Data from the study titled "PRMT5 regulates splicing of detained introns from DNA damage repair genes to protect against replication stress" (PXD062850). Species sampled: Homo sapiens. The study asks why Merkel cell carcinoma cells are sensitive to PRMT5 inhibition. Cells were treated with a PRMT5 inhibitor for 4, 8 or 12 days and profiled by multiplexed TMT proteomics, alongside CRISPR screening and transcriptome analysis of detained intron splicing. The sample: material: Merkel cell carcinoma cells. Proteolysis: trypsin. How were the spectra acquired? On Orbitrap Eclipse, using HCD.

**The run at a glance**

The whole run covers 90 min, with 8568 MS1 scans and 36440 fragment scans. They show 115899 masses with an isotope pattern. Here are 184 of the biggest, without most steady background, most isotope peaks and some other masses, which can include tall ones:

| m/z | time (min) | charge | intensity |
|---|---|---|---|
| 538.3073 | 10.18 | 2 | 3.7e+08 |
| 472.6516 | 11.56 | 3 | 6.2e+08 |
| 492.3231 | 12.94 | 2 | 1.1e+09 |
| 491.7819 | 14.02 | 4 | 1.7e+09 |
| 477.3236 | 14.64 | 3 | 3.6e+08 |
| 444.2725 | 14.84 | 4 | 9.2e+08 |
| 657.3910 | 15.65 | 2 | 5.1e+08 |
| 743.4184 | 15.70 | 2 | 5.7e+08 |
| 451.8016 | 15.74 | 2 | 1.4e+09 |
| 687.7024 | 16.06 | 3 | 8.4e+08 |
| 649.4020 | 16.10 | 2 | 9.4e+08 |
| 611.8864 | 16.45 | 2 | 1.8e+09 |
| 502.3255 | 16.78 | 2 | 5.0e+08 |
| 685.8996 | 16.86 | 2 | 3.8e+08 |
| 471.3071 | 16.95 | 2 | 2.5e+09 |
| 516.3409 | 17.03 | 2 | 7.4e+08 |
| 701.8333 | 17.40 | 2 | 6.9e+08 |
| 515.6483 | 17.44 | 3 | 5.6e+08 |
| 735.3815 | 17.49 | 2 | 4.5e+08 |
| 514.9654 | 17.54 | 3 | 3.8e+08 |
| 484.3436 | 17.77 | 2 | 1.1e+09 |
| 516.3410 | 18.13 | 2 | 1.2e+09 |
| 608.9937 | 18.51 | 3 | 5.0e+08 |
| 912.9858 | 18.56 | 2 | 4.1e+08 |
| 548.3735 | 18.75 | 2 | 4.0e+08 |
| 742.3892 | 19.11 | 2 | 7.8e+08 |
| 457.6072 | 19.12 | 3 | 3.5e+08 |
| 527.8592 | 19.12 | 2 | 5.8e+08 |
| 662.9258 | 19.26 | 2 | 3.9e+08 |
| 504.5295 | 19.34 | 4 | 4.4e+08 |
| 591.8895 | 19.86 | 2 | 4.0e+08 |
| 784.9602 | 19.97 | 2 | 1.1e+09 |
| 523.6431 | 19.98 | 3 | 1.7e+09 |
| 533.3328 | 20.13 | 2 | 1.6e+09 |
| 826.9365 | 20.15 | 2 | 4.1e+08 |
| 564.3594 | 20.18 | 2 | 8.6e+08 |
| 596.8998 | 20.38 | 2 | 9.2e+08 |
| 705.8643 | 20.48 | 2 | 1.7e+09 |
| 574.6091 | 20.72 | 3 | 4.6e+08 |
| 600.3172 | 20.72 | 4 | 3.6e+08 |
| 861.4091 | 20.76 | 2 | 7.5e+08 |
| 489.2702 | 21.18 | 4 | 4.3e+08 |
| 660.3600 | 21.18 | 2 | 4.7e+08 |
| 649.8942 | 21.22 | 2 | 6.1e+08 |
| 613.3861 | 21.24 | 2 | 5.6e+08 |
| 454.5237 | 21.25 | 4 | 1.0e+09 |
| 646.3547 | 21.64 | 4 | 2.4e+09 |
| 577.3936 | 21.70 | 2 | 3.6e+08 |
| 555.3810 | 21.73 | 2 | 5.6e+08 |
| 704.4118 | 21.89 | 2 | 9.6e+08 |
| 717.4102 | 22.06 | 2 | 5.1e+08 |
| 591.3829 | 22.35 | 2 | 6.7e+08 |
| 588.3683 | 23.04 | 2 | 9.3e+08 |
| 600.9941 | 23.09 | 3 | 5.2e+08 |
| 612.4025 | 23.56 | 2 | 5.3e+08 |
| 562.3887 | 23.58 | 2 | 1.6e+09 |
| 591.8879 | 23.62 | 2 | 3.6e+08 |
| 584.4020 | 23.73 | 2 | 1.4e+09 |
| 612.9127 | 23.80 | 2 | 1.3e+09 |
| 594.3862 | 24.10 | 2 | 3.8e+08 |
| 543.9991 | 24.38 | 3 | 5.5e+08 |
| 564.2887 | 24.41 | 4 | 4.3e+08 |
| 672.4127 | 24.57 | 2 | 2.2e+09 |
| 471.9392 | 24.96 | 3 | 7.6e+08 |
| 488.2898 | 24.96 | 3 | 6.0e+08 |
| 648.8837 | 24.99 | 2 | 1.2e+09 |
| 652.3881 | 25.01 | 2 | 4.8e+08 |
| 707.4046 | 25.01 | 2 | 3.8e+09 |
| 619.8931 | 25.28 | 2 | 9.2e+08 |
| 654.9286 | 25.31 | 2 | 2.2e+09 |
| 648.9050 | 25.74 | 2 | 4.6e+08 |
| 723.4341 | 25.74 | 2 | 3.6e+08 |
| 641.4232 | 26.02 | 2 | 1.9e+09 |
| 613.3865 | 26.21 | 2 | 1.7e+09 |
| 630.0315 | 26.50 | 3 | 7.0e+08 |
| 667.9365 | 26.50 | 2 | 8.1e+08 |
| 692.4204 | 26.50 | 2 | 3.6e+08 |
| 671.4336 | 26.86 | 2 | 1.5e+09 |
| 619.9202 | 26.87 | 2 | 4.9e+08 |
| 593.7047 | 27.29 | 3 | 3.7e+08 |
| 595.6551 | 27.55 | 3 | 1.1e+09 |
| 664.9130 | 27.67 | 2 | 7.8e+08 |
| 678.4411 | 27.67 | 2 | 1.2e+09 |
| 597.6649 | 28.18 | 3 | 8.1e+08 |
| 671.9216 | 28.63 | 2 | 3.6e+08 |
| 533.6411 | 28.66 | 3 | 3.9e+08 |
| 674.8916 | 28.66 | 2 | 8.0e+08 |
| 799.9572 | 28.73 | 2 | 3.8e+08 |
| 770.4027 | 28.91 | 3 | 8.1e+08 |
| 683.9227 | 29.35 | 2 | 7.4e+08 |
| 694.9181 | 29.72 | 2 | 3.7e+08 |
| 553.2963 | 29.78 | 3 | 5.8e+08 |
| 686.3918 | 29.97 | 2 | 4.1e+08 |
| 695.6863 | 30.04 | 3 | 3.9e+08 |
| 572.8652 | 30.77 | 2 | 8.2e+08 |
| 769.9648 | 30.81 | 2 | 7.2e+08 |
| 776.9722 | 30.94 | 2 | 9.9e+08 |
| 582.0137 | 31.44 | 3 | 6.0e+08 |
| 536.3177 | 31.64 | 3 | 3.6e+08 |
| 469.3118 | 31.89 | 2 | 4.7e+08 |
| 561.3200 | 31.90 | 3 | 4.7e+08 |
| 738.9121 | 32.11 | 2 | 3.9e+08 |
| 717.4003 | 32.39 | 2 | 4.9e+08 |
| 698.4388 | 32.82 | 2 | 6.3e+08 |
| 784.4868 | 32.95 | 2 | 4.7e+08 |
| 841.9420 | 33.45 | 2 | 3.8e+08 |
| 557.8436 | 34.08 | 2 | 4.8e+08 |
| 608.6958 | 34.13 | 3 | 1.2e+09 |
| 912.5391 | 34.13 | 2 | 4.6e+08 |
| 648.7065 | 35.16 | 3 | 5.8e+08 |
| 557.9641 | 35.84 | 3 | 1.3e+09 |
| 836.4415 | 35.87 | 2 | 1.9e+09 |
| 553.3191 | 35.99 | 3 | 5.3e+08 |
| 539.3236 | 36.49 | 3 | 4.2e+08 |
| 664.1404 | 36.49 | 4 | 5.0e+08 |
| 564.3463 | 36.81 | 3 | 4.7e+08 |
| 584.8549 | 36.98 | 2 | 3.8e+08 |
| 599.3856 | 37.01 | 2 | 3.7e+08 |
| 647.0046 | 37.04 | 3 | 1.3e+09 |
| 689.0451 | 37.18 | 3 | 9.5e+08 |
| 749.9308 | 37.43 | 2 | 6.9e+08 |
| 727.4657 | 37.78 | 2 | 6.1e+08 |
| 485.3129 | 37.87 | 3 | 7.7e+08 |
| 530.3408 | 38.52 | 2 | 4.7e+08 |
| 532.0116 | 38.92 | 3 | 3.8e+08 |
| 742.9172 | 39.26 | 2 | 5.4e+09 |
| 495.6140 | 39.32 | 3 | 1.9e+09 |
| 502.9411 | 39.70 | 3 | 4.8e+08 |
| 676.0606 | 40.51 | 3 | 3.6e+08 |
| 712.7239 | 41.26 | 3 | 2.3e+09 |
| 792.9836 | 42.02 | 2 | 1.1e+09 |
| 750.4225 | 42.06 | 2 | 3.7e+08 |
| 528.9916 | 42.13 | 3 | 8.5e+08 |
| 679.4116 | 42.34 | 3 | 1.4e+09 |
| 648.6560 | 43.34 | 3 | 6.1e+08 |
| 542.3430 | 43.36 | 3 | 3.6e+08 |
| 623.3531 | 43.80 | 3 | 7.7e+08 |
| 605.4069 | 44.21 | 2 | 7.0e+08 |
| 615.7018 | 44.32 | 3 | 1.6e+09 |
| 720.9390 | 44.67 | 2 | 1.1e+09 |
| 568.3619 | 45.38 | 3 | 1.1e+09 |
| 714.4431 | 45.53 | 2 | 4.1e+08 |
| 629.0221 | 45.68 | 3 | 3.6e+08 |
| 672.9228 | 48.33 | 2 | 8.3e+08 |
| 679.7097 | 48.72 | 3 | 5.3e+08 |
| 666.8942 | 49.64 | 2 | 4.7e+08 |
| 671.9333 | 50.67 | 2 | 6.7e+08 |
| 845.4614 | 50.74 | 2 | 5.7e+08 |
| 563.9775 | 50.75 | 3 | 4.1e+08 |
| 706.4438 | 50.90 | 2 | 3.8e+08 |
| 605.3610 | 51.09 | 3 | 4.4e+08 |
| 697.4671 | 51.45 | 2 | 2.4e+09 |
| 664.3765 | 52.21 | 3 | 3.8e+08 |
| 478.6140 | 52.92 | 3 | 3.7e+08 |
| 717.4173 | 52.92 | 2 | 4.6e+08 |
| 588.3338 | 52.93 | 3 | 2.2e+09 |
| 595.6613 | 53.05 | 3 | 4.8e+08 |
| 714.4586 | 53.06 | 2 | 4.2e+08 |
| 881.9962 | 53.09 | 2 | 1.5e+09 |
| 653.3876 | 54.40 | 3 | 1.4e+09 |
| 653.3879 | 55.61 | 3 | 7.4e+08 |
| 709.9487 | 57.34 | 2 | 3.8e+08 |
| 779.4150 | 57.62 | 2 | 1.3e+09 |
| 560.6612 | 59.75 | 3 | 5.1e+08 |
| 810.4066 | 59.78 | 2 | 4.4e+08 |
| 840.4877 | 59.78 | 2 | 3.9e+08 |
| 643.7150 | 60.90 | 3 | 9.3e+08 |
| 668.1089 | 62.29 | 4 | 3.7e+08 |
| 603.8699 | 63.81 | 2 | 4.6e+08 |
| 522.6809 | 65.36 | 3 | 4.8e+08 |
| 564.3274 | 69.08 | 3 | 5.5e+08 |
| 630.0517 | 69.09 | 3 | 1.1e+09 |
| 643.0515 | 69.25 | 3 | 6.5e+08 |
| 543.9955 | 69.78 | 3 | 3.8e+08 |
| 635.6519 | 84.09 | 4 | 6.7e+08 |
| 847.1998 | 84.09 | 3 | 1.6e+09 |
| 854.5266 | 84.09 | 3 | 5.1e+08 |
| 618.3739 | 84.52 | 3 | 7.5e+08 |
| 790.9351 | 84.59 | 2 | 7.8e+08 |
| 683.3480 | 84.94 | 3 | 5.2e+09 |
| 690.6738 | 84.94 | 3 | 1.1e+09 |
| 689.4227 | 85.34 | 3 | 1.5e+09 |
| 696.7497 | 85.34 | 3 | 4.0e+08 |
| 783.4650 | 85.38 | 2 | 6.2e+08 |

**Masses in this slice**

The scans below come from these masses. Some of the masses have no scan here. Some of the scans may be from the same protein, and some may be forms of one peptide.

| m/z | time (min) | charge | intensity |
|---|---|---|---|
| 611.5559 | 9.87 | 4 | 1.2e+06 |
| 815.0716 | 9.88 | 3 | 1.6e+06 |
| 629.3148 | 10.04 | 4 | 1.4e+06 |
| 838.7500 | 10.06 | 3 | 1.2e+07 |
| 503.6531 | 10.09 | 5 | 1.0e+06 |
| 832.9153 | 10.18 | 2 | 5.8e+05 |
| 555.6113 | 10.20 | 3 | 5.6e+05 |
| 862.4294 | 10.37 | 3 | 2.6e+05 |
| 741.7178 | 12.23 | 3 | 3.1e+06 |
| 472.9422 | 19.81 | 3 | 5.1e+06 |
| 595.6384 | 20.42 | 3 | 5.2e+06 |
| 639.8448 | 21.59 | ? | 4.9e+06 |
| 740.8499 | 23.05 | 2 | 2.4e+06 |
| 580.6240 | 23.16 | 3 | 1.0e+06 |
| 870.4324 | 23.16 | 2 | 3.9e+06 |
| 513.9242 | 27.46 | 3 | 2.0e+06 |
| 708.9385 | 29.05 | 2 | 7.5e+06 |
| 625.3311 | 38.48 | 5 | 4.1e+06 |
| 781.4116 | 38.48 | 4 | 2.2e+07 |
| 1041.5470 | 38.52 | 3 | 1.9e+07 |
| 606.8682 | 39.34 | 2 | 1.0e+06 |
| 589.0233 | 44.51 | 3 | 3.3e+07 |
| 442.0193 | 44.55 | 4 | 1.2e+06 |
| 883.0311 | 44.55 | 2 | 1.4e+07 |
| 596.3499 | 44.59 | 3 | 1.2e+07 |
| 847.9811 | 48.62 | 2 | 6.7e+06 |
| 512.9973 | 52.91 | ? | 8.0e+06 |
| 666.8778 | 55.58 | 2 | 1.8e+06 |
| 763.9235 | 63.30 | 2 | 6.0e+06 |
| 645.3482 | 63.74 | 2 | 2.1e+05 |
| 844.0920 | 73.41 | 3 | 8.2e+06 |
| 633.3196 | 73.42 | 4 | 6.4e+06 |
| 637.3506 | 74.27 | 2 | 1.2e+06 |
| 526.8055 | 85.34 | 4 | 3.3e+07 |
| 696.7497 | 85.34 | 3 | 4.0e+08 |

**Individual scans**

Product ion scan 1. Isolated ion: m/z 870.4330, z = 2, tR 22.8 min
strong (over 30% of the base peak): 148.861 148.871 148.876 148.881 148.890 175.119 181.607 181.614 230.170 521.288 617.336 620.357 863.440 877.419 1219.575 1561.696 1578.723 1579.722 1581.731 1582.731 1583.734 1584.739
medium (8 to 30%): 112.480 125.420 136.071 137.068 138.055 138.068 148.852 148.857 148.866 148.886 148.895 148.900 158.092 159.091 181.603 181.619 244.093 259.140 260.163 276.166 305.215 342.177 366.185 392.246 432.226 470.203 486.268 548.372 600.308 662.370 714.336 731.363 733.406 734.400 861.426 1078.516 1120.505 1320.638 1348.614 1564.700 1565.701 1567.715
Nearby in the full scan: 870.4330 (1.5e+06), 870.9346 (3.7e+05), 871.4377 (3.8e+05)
Proposed peptides:
1) [+304.2071]-SEVNEMENNLTR (confident, 99%)
Source protein: TGF-beta-activated kinase 1 and MAP3K7-binding protein 2 (TAB2, Q9NYJ8)
Peak identities:
y1-NH3: 158.092
y1: 175.119
y2-NH3: 259.140
y2: 276.166
whole tag: 305.215
int NNL: 342.177
b1: 392.246
y4-NH3: 486.268
b2: 521.288
y5-NH3: 600.308
y5: 617.336
b3: 620.357
b4: 734.400
p-H2O++: 861.426
b5: 863.440
y7: 877.419
y9: 1120.505
y10: 1219.575
y11: 1348.614

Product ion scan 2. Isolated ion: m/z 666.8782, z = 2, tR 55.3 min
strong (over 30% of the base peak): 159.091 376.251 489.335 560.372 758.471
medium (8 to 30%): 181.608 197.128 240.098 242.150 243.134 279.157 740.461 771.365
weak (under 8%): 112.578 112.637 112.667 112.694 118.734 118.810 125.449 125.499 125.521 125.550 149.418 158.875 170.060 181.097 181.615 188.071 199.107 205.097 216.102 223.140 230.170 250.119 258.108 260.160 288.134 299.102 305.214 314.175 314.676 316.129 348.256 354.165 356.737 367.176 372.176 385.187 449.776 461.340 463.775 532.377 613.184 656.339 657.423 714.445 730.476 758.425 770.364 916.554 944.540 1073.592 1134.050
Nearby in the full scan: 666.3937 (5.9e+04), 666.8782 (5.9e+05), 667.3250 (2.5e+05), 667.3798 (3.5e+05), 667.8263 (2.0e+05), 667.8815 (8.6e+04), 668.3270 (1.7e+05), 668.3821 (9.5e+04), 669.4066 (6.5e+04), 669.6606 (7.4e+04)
Proposed peptides:
1) [+304.2071]-ALAPTWEQL (confident, 99%)
Source protein: Thioredoxin domain-containing protein 5 (TXNDC5, Q8NBS9)
Peak identities:
imm W: 159.091
int PT-H2O: 181.097
int PT: 199.107
int EQ-H2O: 240.098
y2-H2O: 242.150
y2-NH3: 243.134
int EQ: 258.108
y2: 260.160
int TW: 288.134
whole tag: 305.214
int WE: 316.129
a1: 348.256
int PTW-H2O: 367.176
y3-NH3: 372.176
b1: 376.251
int PTW: 385.187
a2: 461.340
b2: 489.335
a3: 532.377
b3: 560.372
b4: 657.423
a5: 730.476
b5-H2O: 740.461
b5: 758.471
b7: 1073.592

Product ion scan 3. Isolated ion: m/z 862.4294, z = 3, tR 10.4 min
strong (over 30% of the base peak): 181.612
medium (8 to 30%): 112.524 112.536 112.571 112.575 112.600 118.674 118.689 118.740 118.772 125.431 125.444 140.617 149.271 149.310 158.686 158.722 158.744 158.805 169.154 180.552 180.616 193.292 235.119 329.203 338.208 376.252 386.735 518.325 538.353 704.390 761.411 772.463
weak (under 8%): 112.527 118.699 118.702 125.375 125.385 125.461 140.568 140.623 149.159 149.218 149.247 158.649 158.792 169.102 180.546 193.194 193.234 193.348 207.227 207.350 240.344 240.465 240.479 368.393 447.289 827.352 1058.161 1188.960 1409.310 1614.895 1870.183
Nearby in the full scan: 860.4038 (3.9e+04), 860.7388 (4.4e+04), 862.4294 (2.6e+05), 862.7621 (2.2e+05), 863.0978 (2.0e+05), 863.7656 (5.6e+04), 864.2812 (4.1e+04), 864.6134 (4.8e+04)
Proposed peptides:
1) [+304.2071]-AAAADGPPAADGEDGQDPHSK[+304.2071] (probable, 90%)
Source protein: Thioredoxin domain-containing protein 5 (TXNDC5, Q8NBS9)
Peak identities:
y3-H2O++: 329.203
y3++: 338.208
b1: 376.252
y4++: 386.735
b2: 447.289
b3: 518.325
y2: 538.353
b5: 704.390
b6: 761.411
y4: 772.463

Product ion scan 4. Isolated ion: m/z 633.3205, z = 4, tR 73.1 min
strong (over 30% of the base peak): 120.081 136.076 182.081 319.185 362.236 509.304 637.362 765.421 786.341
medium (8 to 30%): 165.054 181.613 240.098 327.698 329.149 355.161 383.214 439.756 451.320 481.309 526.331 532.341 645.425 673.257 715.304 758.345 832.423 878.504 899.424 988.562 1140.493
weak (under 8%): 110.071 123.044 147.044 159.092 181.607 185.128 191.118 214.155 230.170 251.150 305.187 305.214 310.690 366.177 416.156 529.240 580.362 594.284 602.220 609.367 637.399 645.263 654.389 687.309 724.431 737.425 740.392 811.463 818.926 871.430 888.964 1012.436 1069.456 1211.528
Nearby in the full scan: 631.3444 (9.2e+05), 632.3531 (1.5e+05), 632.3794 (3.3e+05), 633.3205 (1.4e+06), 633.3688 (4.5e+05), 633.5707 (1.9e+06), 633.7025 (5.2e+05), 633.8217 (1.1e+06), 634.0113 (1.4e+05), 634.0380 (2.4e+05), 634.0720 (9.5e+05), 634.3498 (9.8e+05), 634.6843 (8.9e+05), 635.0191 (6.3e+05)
Proposed peptides:
1) [+304.2071]-GFQQILAGEYDHLPEQAFY (confident, 99%)
Source protein: ATP synthase F(1) complex subunit beta, mitochondrial (ATP5F1B, P06576)
Peak identities:
imm H: 110.071
imm F: 120.081
imm Y: 136.076
y1: 182.081
int LA: 185.128
int HL: 251.150
whole tag: 305.214
y2: 329.149
int PEQ: 355.161
b1: 362.236
int DHL: 366.177
int YDH: 416.156
a2: 481.309
b2: 509.304
int YDHL: 529.240
a3: 609.367
b3: 637.362
a4: 737.425
b4: 765.421
b12++: 832.423
b5: 878.504
b13++: 888.964

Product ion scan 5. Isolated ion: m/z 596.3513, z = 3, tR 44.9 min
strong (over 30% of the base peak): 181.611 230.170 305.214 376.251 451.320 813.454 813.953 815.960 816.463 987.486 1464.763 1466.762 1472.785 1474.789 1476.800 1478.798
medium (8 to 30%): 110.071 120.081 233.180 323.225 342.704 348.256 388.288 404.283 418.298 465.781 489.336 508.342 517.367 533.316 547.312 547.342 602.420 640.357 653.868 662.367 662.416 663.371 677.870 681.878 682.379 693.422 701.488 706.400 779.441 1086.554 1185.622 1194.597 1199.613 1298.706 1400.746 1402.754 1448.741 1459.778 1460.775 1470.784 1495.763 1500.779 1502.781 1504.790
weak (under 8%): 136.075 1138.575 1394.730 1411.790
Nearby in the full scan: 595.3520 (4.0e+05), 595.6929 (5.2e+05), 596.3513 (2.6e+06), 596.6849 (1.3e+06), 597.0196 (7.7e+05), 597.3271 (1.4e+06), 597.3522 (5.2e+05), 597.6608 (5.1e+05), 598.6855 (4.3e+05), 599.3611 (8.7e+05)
Proposed peptides:
1) [+304.2071]-ALIVVPC[+57.0215]AEGK[+304.2071] with a sodium ion in place of a proton (+21.982 Da) (unlocalised) (probable, 90%)
Source protein: Isoform 2 of Splicing regulatory glutamine/lysine-rich protein 1 (SREK1, Q8WXA9-2)
Peak identities:
whole tag: 305.214
a1: 348.256
b1: 376.251
y1: 451.320
b2: 489.336
y2: 508.342
b3: 602.420
b4: 701.488
y10++: 706.400
y6: 987.486
y7: 1086.554
y8: 1185.622
y9: 1298.706
y10: 1411.790

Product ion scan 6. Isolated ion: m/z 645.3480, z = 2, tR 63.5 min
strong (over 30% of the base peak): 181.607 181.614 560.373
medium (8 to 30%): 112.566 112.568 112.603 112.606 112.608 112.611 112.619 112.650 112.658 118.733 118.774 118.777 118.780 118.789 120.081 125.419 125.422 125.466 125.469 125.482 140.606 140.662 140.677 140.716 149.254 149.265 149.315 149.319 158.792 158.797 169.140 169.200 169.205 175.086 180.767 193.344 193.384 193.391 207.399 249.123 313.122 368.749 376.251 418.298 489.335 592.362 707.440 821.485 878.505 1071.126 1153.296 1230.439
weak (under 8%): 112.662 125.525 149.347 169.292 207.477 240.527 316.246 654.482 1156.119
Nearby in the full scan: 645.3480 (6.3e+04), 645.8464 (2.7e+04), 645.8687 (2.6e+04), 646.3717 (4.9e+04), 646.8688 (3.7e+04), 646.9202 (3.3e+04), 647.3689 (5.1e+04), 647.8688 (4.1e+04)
Proposed peptides:
1) [+304.2071]-ALAFNGVM[+15.9949]F (probable, 90%)
Source protein: Isoform 2 of Splicing regulatory glutamine/lysine-rich protein 1 (SREK1, Q8WXA9-2) (or a close relative)
Peak identities:
imm F: 120.081
y2-CH4SO: 249.123
y2: 313.122
b1: 376.251
b2: 489.335
b3: 560.373
b4: 707.440
b5: 821.485
b6: 878.505

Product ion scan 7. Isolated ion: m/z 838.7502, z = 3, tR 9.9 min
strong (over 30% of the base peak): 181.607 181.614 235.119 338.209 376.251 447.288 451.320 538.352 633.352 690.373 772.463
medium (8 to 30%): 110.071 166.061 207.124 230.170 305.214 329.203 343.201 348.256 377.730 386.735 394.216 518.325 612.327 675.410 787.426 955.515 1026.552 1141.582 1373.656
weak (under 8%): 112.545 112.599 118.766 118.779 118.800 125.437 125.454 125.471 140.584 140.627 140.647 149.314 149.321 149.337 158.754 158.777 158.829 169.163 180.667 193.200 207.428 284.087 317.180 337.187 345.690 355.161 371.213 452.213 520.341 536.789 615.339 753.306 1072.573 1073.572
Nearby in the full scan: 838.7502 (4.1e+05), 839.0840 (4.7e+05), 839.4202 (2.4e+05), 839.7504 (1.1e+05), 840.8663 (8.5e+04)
Relative to scan 3, the neutral mass is about 71.04 Da lighter. Recurring here: scan 3's b1, b2, b3, y2, y3++, y4 and y4++. Shifted by that mass: that scan's b5 to 633.352 (b4 here), b6 to 690.373 (b5 here).
Proposed peptides:
1) [+304.2071]-AAADGPPAADGEDGQDPHSK[+304.2071] (confident, 99%)
Source protein: Thioredoxin domain-containing protein 5 (TXNDC5, Q8NBS9)
Peak identities:
imm H: 110.071
int PH-CO: 207.124
int PH: 235.119
whole tag: 305.214
y3-H2O++: 329.203
int PPAA: 337.187
y3++: 338.209
a1: 348.256
int PAAD: 355.161
b1: 376.251
y4-H2O++: 377.730
y4++: 386.735
b2: 447.288
y1: 451.320
int PPAAD: 452.213
b3: 518.325
y2-H2O: 520.341
y7++: 536.789
y2: 538.352
b4-H2O: 615.339
b4: 633.352
y3: 675.410
b5: 690.373
y4: 772.463
b6: 787.426
b8: 955.515
b9: 1026.552
y7: 1072.573
y7 isotope: 1073.572
b10: 1141.582
y10: 1373.656

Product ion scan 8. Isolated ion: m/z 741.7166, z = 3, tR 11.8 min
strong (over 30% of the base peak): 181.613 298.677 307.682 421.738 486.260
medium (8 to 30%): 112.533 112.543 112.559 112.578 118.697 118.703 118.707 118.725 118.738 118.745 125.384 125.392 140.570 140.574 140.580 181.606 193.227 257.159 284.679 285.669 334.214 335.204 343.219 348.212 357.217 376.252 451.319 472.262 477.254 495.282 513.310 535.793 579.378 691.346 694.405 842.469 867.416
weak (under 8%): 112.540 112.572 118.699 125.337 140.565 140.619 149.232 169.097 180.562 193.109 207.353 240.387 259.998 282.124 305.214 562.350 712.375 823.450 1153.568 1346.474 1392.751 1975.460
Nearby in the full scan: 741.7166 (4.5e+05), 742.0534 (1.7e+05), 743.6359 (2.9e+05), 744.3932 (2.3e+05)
Proposed peptides:
1) [+304.2071]-AHTVEEVNTDEDQK[+304.2071] (confident, 99%)
Source protein: TIMELESS-interacting protein (TIPIN, Q9BVW5)
Peak identities:
b2++: 257.159
b3-H2O++: 298.677
whole tag: 305.214
b3++: 307.682
b4-H2O++: 348.212
b4++: 357.217
b1: 376.252
b5++: 421.738
y1: 451.319
b6-H2O++: 477.254
b6++: 486.260
b2: 513.310
b7++: 535.793
y2-NH3: 562.350
y2: 579.378
y9++: 691.346
y3: 694.405
y4: 823.450
b5: 842.469
y7: 1153.568

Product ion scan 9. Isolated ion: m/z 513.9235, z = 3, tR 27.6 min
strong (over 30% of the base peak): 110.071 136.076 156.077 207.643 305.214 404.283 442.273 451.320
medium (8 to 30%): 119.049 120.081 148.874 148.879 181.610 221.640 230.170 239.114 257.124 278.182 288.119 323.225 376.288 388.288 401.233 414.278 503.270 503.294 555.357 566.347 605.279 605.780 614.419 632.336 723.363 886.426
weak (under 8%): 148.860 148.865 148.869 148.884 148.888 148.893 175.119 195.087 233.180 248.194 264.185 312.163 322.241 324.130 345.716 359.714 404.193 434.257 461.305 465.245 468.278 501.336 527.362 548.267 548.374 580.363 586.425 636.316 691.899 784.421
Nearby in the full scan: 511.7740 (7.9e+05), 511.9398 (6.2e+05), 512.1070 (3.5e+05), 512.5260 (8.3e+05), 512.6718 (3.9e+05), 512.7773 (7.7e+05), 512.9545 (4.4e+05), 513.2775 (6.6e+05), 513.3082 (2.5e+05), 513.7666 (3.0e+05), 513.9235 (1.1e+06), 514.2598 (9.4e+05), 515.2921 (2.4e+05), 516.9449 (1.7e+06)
Proposed peptides:
1) [+304.2071]-HLYTADMFTH (confident, 99%)
Source protein: Thioredoxin domain-containing protein 5 (TXNDC5, Q8NBS9)
Peak identities:
imm H: 110.071
imm F: 120.081
imm Y: 136.076
y1: 156.077
b1++: 221.640
y2-H2O: 239.114
y2: 257.124
b2++: 278.182
int TAD: 288.119
whole tag: 305.214
b3++: 359.714
b4-H2O++: 401.233
y3: 404.193
a1: 414.278
b1: 442.273
b6++: 503.270
a2: 527.362
b2: 555.357

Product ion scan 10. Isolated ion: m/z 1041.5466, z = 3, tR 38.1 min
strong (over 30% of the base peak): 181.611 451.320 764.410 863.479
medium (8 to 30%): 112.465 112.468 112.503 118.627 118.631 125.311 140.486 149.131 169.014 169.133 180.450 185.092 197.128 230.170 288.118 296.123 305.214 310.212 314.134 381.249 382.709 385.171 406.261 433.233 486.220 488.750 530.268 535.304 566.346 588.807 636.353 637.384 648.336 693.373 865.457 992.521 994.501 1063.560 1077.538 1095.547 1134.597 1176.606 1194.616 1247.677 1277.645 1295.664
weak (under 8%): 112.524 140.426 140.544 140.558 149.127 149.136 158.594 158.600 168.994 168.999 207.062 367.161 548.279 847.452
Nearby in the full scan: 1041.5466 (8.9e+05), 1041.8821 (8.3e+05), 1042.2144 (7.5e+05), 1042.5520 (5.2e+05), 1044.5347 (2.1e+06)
Proposed peptides:
1) [+304.2071]-TETGATETVTPSEAPVLAAEPEADK[+304.2071] (confident, 99%)
Source protein: Thioredoxin domain-containing protein 5 (TXNDC5, Q8NBS9)
Peak identities:
int PV-CO: 169.133
int PS: 185.092
int PV: 197.128
int ETG: 288.118
int PSE-H2O: 296.123
whole tag: 305.214
int PVL: 310.212
int PSE: 314.134
int APVL: 381.249
int PSEA: 385.171
b1: 406.261
y1: 451.320
b2: 535.304
y2: 566.346
b3: 636.353
y3: 637.384
b4: 693.373
b5: 764.410
b6-H2O: 847.452
y5: 863.479
b6: 865.457
y6: 992.521
b7: 994.501
y7: 1063.560
b8-H2O: 1077.538
b8: 1095.547
y8: 1134.597
b9-H2O: 1176.606
b9: 1194.616
y9: 1247.677
b10-H2O: 1277.645
b10: 1295.664

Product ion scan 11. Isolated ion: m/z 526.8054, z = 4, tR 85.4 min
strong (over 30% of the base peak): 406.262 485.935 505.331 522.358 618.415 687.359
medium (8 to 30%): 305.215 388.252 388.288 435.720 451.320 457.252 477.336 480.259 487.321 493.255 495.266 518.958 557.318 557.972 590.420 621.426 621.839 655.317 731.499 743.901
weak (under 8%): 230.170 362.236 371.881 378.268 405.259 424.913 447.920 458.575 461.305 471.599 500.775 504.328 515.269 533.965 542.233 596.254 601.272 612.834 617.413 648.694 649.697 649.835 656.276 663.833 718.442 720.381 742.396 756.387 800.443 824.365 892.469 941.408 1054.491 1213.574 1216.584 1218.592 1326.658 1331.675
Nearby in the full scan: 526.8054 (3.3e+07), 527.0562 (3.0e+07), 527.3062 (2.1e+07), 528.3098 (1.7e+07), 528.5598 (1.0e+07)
Proposed peptides: no reliable match

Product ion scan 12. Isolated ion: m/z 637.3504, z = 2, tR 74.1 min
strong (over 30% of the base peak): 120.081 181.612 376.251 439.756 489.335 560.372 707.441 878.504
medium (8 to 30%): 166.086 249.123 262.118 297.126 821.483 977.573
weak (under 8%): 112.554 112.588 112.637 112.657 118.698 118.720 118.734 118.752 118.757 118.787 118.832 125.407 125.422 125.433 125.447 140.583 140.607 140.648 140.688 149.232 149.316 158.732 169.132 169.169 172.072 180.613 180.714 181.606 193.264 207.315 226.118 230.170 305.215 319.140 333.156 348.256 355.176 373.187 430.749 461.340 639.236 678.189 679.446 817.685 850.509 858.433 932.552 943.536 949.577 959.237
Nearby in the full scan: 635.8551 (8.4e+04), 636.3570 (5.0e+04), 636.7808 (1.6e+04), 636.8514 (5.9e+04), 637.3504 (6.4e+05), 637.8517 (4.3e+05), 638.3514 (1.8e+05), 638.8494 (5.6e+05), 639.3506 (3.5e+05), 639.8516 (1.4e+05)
Against scan 6, the neutral mass is about 16.00 Da lighter. Recurring here: that scan's b1, b2, b3, b4, b5 and b6. Shifted by that mass: that scan's y2 to 297.126.
Proposed peptides:
1) [+304.2071]-ALAFNGVMF (confident, 99%)
Source protein: Isoform 2 of Splicing regulatory glutamine/lysine-rich protein 1 (SREK1, Q8WXA9-2) (or a close relative)
Peak identities:
imm F: 120.081
y1: 166.086
int NG: 172.072
int FN: 262.118
y2: 297.126
whole tag: 305.215
int FNG: 319.140
int AFN: 333.156
a1: 348.256
b1: 376.251
a2: 461.340
b2: 489.335
b3: 560.372
a4: 679.446
b4: 707.441
b5: 821.483
a6: 850.509
b6: 878.504
a7: 949.577
b7: 977.573

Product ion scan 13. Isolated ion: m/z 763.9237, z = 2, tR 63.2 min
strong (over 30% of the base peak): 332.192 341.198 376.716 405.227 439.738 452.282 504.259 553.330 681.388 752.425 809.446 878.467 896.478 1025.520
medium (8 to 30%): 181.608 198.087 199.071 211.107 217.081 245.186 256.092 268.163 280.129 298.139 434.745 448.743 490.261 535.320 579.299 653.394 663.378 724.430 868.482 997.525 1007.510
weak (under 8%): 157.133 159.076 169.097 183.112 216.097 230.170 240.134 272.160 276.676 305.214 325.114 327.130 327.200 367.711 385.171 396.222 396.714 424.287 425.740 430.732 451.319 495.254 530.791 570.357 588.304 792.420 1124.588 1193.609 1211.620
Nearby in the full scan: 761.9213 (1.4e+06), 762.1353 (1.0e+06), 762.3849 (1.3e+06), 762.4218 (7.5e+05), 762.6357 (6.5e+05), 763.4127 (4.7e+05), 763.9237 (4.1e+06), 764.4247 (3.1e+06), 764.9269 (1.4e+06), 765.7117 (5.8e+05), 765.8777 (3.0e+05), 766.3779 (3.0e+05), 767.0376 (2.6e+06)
Proposed peptides:
1) [+304.2071]-FTQAGSEVSALL (confident, 99%)
Source protein: ATP synthase F(1) complex subunit beta, mitochondrial (ATP5F1B, P06576)
Peak identities:
int SA: 159.076
int AGS-H2O: 198.087
int SE-H2O: 199.071
int AGS: 216.097
int SE: 217.081
y2: 245.186
int SAL: 272.160
whole tag: 305.214
a1: 424.287
b1: 452.282
b2-H2O: 535.320
b2: 553.330
a3: 653.394
b3-H2O: 663.378
b3: 681.388
a4: 724.430
b4: 752.425
b5-NH3: 792.420
b5: 809.446
a6: 868.482
b6-H2O: 878.467
b6: 896.478
a7: 997.525
b7-H2O: 1007.510
b7: 1025.520
b8: 1124.588
b9-H2O: 1193.609
b9: 1211.620

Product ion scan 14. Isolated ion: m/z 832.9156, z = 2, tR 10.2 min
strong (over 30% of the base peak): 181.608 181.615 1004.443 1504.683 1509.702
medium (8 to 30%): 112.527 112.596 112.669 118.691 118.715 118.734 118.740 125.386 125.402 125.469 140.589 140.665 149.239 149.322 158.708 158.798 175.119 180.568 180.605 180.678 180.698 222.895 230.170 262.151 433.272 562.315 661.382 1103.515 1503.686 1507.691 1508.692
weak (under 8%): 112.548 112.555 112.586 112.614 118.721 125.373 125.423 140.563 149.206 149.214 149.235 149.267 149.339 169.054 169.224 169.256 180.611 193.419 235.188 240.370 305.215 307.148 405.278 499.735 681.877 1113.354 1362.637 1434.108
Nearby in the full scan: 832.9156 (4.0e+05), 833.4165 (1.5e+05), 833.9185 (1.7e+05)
Proposed peptides:
1) [+304.2071]-QEVPTC[+57.0215]TGPESR (probable, 90%)
Source protein: Constitutive coactivator of peroxisome proliferator-activated receptor gamma (FAM120B, Q96EK7)
Peak identities:
y1: 175.119
y2: 262.151
whole tag: 305.215
a1: 405.278
b1: 433.272
b2: 562.315
b3: 661.382
y9: 1004.443
y10: 1103.515

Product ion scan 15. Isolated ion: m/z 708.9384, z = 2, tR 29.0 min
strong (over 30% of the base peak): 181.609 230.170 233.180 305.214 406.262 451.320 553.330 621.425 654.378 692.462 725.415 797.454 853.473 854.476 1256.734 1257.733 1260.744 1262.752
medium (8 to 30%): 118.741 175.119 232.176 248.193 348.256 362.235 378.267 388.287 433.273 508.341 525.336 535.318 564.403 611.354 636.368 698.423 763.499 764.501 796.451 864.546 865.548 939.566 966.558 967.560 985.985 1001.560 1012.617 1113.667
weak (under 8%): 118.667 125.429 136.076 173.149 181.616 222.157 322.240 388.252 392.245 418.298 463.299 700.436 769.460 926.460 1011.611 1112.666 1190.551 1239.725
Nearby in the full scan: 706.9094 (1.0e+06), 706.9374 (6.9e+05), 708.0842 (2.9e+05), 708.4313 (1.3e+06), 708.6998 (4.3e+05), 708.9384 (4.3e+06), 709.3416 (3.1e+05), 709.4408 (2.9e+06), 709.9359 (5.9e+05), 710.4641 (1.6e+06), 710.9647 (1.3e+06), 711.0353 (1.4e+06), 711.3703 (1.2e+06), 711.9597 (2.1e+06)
Proposed peptides:
1) [+304.2071]-TFTAAGIK[+304.2071] (confident, 99%)
Source protein: Constitutive coactivator of peroxisome proliferator-activated receptor gamma (FAM120B, Q96EK7)
Peak identities:
whole tag: 305.214
a1: 378.267
b1: 406.262
y1: 451.320
a2: 525.336
b2-H2O: 535.318
b2: 553.330
y2: 564.403
y3: 621.425
b3-H2O: 636.368
b3: 654.378
y4: 692.462
b4: 725.415
y5: 763.499
b5: 796.451
b6: 853.473
y6: 864.546
b7: 966.558
y7: 1011.611

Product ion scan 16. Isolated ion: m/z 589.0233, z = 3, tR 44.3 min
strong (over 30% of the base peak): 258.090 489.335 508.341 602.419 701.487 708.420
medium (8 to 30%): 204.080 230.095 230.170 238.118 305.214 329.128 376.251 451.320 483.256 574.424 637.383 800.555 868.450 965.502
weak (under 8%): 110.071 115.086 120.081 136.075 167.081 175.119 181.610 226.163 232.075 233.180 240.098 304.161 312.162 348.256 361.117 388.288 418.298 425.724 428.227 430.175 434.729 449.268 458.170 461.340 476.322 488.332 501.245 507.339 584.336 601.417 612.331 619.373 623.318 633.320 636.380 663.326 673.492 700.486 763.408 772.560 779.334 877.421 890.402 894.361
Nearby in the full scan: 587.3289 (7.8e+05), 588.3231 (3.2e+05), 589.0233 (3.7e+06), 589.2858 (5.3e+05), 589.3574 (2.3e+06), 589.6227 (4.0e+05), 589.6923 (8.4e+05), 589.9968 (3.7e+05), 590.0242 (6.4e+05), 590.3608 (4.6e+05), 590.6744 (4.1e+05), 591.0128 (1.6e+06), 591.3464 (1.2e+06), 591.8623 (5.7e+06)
Compared with scan 5, this peptide measures about 21.98 Da lighter. Shared peaks include that scan's b1, b2, b3, b4, y1 and y2. Moved by the same mass: that scan's y6 to 965.502.
Proposed peptides:
1) [+304.2071]-ALIVVPC[+57.0215]AEGK[+304.2071] (confident, 99%)
Source protein: Isoform 2 of Splicing regulatory glutamine/lysine-rich protein 1 (SREK1, Q8WXA9-2)
Peak identities:
int C[+57.0215]A-CO: 204.080
y1++: 226.163
int PC[+57.0215]-CO: 230.095
int C[+57.0215]A: 232.075
int PC[+57.0215]: 258.090
whole tag: 305.214
int PC[+57.0215]A: 329.128
a1: 348.256
int C[+57.0215]AE: 361.117
b1: 376.251
y5-H2O++: 425.724
y5++: 434.729
y1: 451.320
int PC[+57.0215]AE: 458.170
a2: 461.340
y6++: 483.256
b2: 489.335
y2: 508.341
a3: 574.424
b3: 602.419
y3-H2O: 619.373
y3: 637.383
a4: 673.492
b4: 701.487
y4: 708.420
a5: 772.560
b5: 800.555
y5: 868.450
y6: 965.502

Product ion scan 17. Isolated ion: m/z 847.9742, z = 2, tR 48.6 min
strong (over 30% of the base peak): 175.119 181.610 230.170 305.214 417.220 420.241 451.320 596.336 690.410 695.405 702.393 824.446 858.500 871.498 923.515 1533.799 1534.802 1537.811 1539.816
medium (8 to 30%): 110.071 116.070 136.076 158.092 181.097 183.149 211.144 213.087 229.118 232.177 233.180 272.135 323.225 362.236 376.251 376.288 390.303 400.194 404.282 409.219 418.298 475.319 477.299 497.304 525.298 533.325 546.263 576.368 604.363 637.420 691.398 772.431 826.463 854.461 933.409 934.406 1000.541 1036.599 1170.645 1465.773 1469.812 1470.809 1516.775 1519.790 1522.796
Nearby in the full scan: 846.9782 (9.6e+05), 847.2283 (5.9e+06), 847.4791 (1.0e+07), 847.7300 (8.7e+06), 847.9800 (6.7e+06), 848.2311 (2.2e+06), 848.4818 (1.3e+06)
Proposed peptides:
1) [+304.2071]-GYAVEVLLEQNR (confident, 99%)
Source protein: Constitutive coactivator of peroxisome proliferator-activated receptor gamma (FAM120B, Q96EK7)
Peak identities:
imm Y: 136.076
y1-NH3: 158.092
y1: 175.119
y2-NH3: 272.135
whole tag: 305.214
b1: 362.236
y3-NH3: 400.194
y3: 417.220
a2: 497.304
b2: 525.298
y4: 546.263
b3: 596.336
b4: 695.405
y6: 772.431
b5: 824.446
y7: 871.498
b6: 923.515
y8: 1000.541
b7: 1036.599
y10: 1170.645

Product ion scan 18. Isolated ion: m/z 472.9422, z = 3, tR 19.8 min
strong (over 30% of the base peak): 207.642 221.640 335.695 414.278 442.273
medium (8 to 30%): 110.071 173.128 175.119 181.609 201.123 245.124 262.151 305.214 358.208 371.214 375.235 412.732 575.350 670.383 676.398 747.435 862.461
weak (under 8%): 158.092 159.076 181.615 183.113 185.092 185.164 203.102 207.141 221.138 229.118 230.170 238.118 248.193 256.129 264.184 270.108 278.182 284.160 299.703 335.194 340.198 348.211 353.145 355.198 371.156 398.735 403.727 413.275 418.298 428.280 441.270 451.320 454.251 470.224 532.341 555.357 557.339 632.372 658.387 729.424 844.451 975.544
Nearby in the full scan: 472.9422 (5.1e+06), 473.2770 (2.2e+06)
Proposed peptides:
1) [+304.2071]-HLDATTVLSR (confident, 99%)
Source protein: ATP synthase F(1) complex subunit beta, mitochondrial (ATP5F1B, P06576)
Peak identities:
imm H: 110.071
y1-NH3: 158.092
int TV-CO: 173.128
y1: 175.119
int TV-H2O: 183.113
int TT-H2O: 185.092
int TV: 201.123
int TT: 203.102
b1++: 221.640
int LD: 229.118
y2-NH3: 245.124
y2: 262.151
b2++: 278.182
whole tag: 305.214
b3++: 335.695
y3-NH3: 358.208
b4++: 371.214
y3: 375.235
b5-H2O++: 412.732
a1: 414.278
b1: 442.273
b2: 555.357
y5-H2O: 557.339
y5: 575.350
y6-H2O: 658.387
b3: 670.383
y6: 676.398
y7-H2O: 729.424
y7: 747.435
y8-H2O: 844.451
y8: 862.461
y9: 975.544

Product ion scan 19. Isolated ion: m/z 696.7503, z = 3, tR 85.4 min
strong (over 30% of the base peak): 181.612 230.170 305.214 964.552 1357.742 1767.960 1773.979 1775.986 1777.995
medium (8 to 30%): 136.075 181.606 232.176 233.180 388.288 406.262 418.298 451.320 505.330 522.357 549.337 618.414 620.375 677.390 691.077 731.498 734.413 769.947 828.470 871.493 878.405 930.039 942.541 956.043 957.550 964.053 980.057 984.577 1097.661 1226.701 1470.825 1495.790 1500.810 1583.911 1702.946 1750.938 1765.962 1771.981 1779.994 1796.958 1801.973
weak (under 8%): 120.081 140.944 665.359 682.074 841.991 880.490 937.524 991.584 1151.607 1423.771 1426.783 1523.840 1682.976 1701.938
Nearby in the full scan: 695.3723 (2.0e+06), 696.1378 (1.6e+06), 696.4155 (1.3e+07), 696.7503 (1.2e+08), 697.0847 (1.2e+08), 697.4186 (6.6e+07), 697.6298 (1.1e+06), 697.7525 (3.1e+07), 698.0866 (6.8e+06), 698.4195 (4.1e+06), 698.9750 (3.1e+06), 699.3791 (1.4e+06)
Proposed peptides: no reliable match

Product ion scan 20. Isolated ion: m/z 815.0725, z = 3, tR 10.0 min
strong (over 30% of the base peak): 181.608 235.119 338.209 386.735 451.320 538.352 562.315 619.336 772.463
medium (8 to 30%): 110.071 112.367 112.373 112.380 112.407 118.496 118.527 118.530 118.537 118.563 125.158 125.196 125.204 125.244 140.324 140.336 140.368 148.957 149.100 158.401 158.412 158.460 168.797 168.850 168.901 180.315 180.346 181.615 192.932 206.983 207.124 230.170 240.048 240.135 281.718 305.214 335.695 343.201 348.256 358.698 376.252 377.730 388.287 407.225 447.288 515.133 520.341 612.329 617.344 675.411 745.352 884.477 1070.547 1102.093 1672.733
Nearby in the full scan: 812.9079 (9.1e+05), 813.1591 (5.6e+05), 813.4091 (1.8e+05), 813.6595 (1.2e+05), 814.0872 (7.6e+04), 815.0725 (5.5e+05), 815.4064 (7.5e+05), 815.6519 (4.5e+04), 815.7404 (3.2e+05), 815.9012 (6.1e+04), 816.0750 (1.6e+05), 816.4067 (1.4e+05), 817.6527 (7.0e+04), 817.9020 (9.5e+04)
Compared with scan 7, the neutral mass is about 71.03 Da lighter. Shared peaks include that scan's b1, b2, y1, y2, y3, y3++, y4 and y4++. Moved by the same mass: that scan's b4 to 562.315 (b3 here), b5 to 619.336 (b4 here), b8 to 884.477 (b7 here), b10 to 1070.547 (b9 here).
Proposed peptides:
1) [+304.2071]-AADGPPAADGEDGQDPHSK[+304.2071] (confident, 99%)
Source protein: Thioredoxin domain-containing protein 5 (TXNDC5, Q8NBS9)
Peak identities:
imm H: 110.071
int PH-CO: 207.124
int PH: 235.119
int PAA: 240.135
whole tag: 305.214
y3++: 338.209
a1: 348.256
b1: 376.252
y4-H2O++: 377.730
y4++: 386.735
b2: 447.288
y1: 451.320
y2-H2O: 520.341
y2: 538.352
b3: 562.315
b4: 619.336
y3: 675.411
y4: 772.463
b7: 884.477
b9: 1070.547

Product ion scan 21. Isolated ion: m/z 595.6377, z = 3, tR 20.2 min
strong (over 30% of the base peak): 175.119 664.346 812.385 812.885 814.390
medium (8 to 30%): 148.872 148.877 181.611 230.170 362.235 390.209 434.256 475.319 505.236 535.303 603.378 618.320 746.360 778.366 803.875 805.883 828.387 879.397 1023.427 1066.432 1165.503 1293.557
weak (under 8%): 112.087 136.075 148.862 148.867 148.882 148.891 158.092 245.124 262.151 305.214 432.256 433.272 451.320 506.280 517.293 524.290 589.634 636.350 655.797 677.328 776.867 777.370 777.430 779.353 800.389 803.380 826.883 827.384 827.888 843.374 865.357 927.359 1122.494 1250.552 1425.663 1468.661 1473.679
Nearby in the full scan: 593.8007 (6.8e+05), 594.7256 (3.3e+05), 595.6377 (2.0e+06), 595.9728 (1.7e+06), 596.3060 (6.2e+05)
Proposed peptides:
1) [+304.2071]-ETELQTC[+57.0215]LDQSR isolated at M+1 (probable, 90%)
Source protein: Centrosomal protein of 152 kDa (CEP152, O94986)
Peak identities:
imm R-NH3: 112.087
y1-NH3: 158.092
y1: 175.119
y2-NH3: 245.124
y2: 262.151
whole tag: 305.214
y3: 390.209
b1: 434.256
y4: 505.236
b2-H2O: 517.293
b2: 535.303
y5: 618.320
a3: 636.350
b3: 664.346
b4: 777.430
y7: 879.397

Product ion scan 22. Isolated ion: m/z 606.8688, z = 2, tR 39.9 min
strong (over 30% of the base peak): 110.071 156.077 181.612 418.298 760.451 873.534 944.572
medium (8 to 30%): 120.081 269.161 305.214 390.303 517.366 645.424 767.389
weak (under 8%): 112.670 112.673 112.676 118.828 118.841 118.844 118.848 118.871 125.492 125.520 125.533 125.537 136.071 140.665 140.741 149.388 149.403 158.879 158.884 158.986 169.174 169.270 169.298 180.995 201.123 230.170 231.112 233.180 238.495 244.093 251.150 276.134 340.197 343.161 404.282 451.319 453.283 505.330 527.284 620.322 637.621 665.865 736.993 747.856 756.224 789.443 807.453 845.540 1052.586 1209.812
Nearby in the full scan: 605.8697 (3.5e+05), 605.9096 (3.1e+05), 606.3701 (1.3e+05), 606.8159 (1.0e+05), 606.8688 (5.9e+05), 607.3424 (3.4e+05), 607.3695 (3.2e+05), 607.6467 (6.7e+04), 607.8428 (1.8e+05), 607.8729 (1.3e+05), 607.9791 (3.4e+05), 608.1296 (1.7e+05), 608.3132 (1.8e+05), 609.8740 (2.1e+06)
Proposed peptides:
1) [+304.2071]-IVQDLALH (confident, 99%)
Source protein: Replication factor C subunit 1 (RFC1, P35251)
Peak identities:
imm H: 110.071
y1: 156.077
int QD: 244.093
y2-H2O: 251.150
y2: 269.161
whole tag: 305.214
y3: 340.197
int VQD: 343.161
a1: 390.303
b1: 418.298
y4: 453.283
b2: 517.366
b3: 645.424
b4: 760.451
a5: 845.540
b5: 873.534
b6: 944.572

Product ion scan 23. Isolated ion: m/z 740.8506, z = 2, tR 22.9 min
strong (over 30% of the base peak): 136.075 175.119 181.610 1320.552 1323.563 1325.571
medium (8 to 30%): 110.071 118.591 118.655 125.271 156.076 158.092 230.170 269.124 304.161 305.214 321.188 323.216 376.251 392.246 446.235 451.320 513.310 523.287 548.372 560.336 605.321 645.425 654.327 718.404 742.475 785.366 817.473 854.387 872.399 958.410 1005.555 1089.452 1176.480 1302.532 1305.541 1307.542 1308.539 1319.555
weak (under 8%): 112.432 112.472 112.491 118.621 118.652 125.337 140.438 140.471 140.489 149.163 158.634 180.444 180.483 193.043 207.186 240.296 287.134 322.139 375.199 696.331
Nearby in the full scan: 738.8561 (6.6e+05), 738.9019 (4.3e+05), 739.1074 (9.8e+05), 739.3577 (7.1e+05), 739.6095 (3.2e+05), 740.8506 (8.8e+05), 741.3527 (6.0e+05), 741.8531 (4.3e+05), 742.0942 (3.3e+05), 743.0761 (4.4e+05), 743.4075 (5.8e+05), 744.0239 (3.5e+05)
Proposed peptides:
1) [+304.2071]-SMMMSYAAER (confident, 99%)
Source protein: Protein SON (SON, P18583)
Peak identities:
imm Y: 136.075
y1-NH3: 158.092
y1: 175.119
y2-NH3: 287.134
y2: 304.161
whole tag: 305.214
int SYA: 322.139
y3: 375.199
b1: 392.246
y4: 446.235
b2: 523.287
b3: 654.327
y6: 696.331
b4: 785.366
b5-H2O: 854.387
b5: 872.399
y8: 958.410
y9: 1089.452

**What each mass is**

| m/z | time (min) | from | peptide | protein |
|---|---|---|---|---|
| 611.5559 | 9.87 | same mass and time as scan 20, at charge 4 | [+304.2071]-AADGPPAADGEDGQDPHSK[+304.2071] | TXNDC5 |
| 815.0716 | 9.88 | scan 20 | [+304.2071]-AADGPPAADGEDGQDPHSK[+304.2071] | TXNDC5 |
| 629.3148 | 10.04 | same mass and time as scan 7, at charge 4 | [+304.2071]-AAADGPPAADGEDGQDPHSK[+304.2071] | TXNDC5 |
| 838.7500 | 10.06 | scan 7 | [+304.2071]-AAADGPPAADGEDGQDPHSK[+304.2071] | TXNDC5 |
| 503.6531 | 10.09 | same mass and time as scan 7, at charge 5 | [+304.2071]-AAADGPPAADGEDGQDPHSK[+304.2071] | TXNDC5 |
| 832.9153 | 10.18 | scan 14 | [+304.2071]-QEVPTC[+57.0215]TGPESR | FAM120B |
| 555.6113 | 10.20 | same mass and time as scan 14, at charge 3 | [+304.2071]-QEVPTC[+57.0215]TGPESR | FAM120B |
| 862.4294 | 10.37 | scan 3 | [+304.2071]-AAAADGPPAADGEDGQDPHSK[+304.2071] | TXNDC5 |
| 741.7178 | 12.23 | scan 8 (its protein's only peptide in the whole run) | [+304.2071]-AHTVEEVNTDEDQK[+304.2071] | TIPIN (rests on one peptide) |
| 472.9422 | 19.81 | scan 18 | [+304.2071]-HLDATTVLSR | ATP5F1B |
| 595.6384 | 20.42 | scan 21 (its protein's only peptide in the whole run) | [+304.2071]-ETELQTC[+57.0215]LDQSR isolated at M+1 | CEP152 (rests on one peptide) |
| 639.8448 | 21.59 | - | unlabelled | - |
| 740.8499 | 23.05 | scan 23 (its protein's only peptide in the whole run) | [+304.2071]-SMMMSYAAER | SON (rests on one peptide) |
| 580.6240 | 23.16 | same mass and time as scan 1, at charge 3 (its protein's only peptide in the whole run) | [+304.2071]-SEVNEMENNLTR | TAB2 (rests on one peptide) |
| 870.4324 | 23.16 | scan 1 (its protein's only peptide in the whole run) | [+304.2071]-SEVNEMENNLTR | TAB2 (rests on one peptide) |
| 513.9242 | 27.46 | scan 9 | [+304.2071]-HLYTADMFTH | TXNDC5 |
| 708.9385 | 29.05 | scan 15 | [+304.2071]-TFTAAGIK[+304.2071] | FAM120B |
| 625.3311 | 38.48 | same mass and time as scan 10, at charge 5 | [+304.2071]-TETGATETVTPSEAPVLAAEPEADK[+304.2071] | TXNDC5 |
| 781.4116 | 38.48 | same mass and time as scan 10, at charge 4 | [+304.2071]-TETGATETVTPSEAPVLAAEPEADK[+304.2071] | TXNDC5 |
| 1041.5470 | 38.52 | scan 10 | [+304.2071]-TETGATETVTPSEAPVLAAEPEADK[+304.2071] | TXNDC5 |
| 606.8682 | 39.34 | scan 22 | [+304.2071]-IVQDLALH | RFC1 |
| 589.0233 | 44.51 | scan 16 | [+304.2071]-ALIVVPC[+57.0215]AEGK[+304.2071] | SREK1 |
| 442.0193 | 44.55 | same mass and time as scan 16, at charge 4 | [+304.2071]-ALIVVPC[+57.0215]AEGK[+304.2071] | SREK1 |
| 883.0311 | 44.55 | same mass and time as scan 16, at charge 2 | [+304.2071]-ALIVVPC[+57.0215]AEGK[+304.2071] | SREK1 |
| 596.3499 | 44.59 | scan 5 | [+304.2071]-ALIVVPC[+57.0215]AEGK[+304.2071] with a sodium ion in place of a proton (+21.982 Da); the site is not settled | SREK1 |
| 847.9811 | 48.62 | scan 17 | [+304.2071]-GYAVEVLLEQNR | FAM120B |
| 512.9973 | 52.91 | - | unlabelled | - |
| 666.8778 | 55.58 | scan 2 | [+304.2071]-ALAPTWEQL | TXNDC5 |
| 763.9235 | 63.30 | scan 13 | [+304.2071]-FTQAGSEVSALL | ATP5F1B |
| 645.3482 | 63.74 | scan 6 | [+304.2071]-ALAFNGVM[+15.9949]F | SREK1 (or a close relative) |
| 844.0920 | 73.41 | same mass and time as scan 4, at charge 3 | [+304.2071]-GFQQILAGEYDHLPEQAFY | ATP5F1B |
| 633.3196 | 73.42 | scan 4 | [+304.2071]-GFQQILAGEYDHLPEQAFY | ATP5F1B |
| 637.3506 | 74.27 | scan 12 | [+304.2071]-ALAFNGVMF | SREK1 (or a close relative) |
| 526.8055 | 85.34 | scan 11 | unlabelled | - |
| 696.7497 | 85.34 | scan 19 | unlabelled | - |

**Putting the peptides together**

- Scans 2, 3, 7, 9, 10 and 20: 6 peptides of Thioredoxin domain-containing protein 5 (TXNDC5, Q8NBS9). These scans cover residues 43-73, 222-230 and 297-321 of its 432 residues.
- Scans 4, 13 and 18: 3 peptides of ATP synthase F(1) complex subunit beta, mitochondrial (ATP5F1B, P06576). These scans cover residues 311-322, 378-387 and 490-508 of its 529 residues.
- Scans 5, 6, 12 and 16: 2 peptides of Isoform 2 of Splicing regulatory glutamine/lysine-rich protein 1 (SREK1, Q8WXA9-2). These scans cover residues 90-100 and 238-246 of its 624 residues. 1 of the peptides could also come from a close relative.
- Scans 14, 15 and 17: 3 peptides of Constitutive coactivator of peroxisome proliferator-activated receptor gamma (FAM120B, Q96EK7). These scans cover residues 77-84, 387-398 and 820-831 of its 910 residues.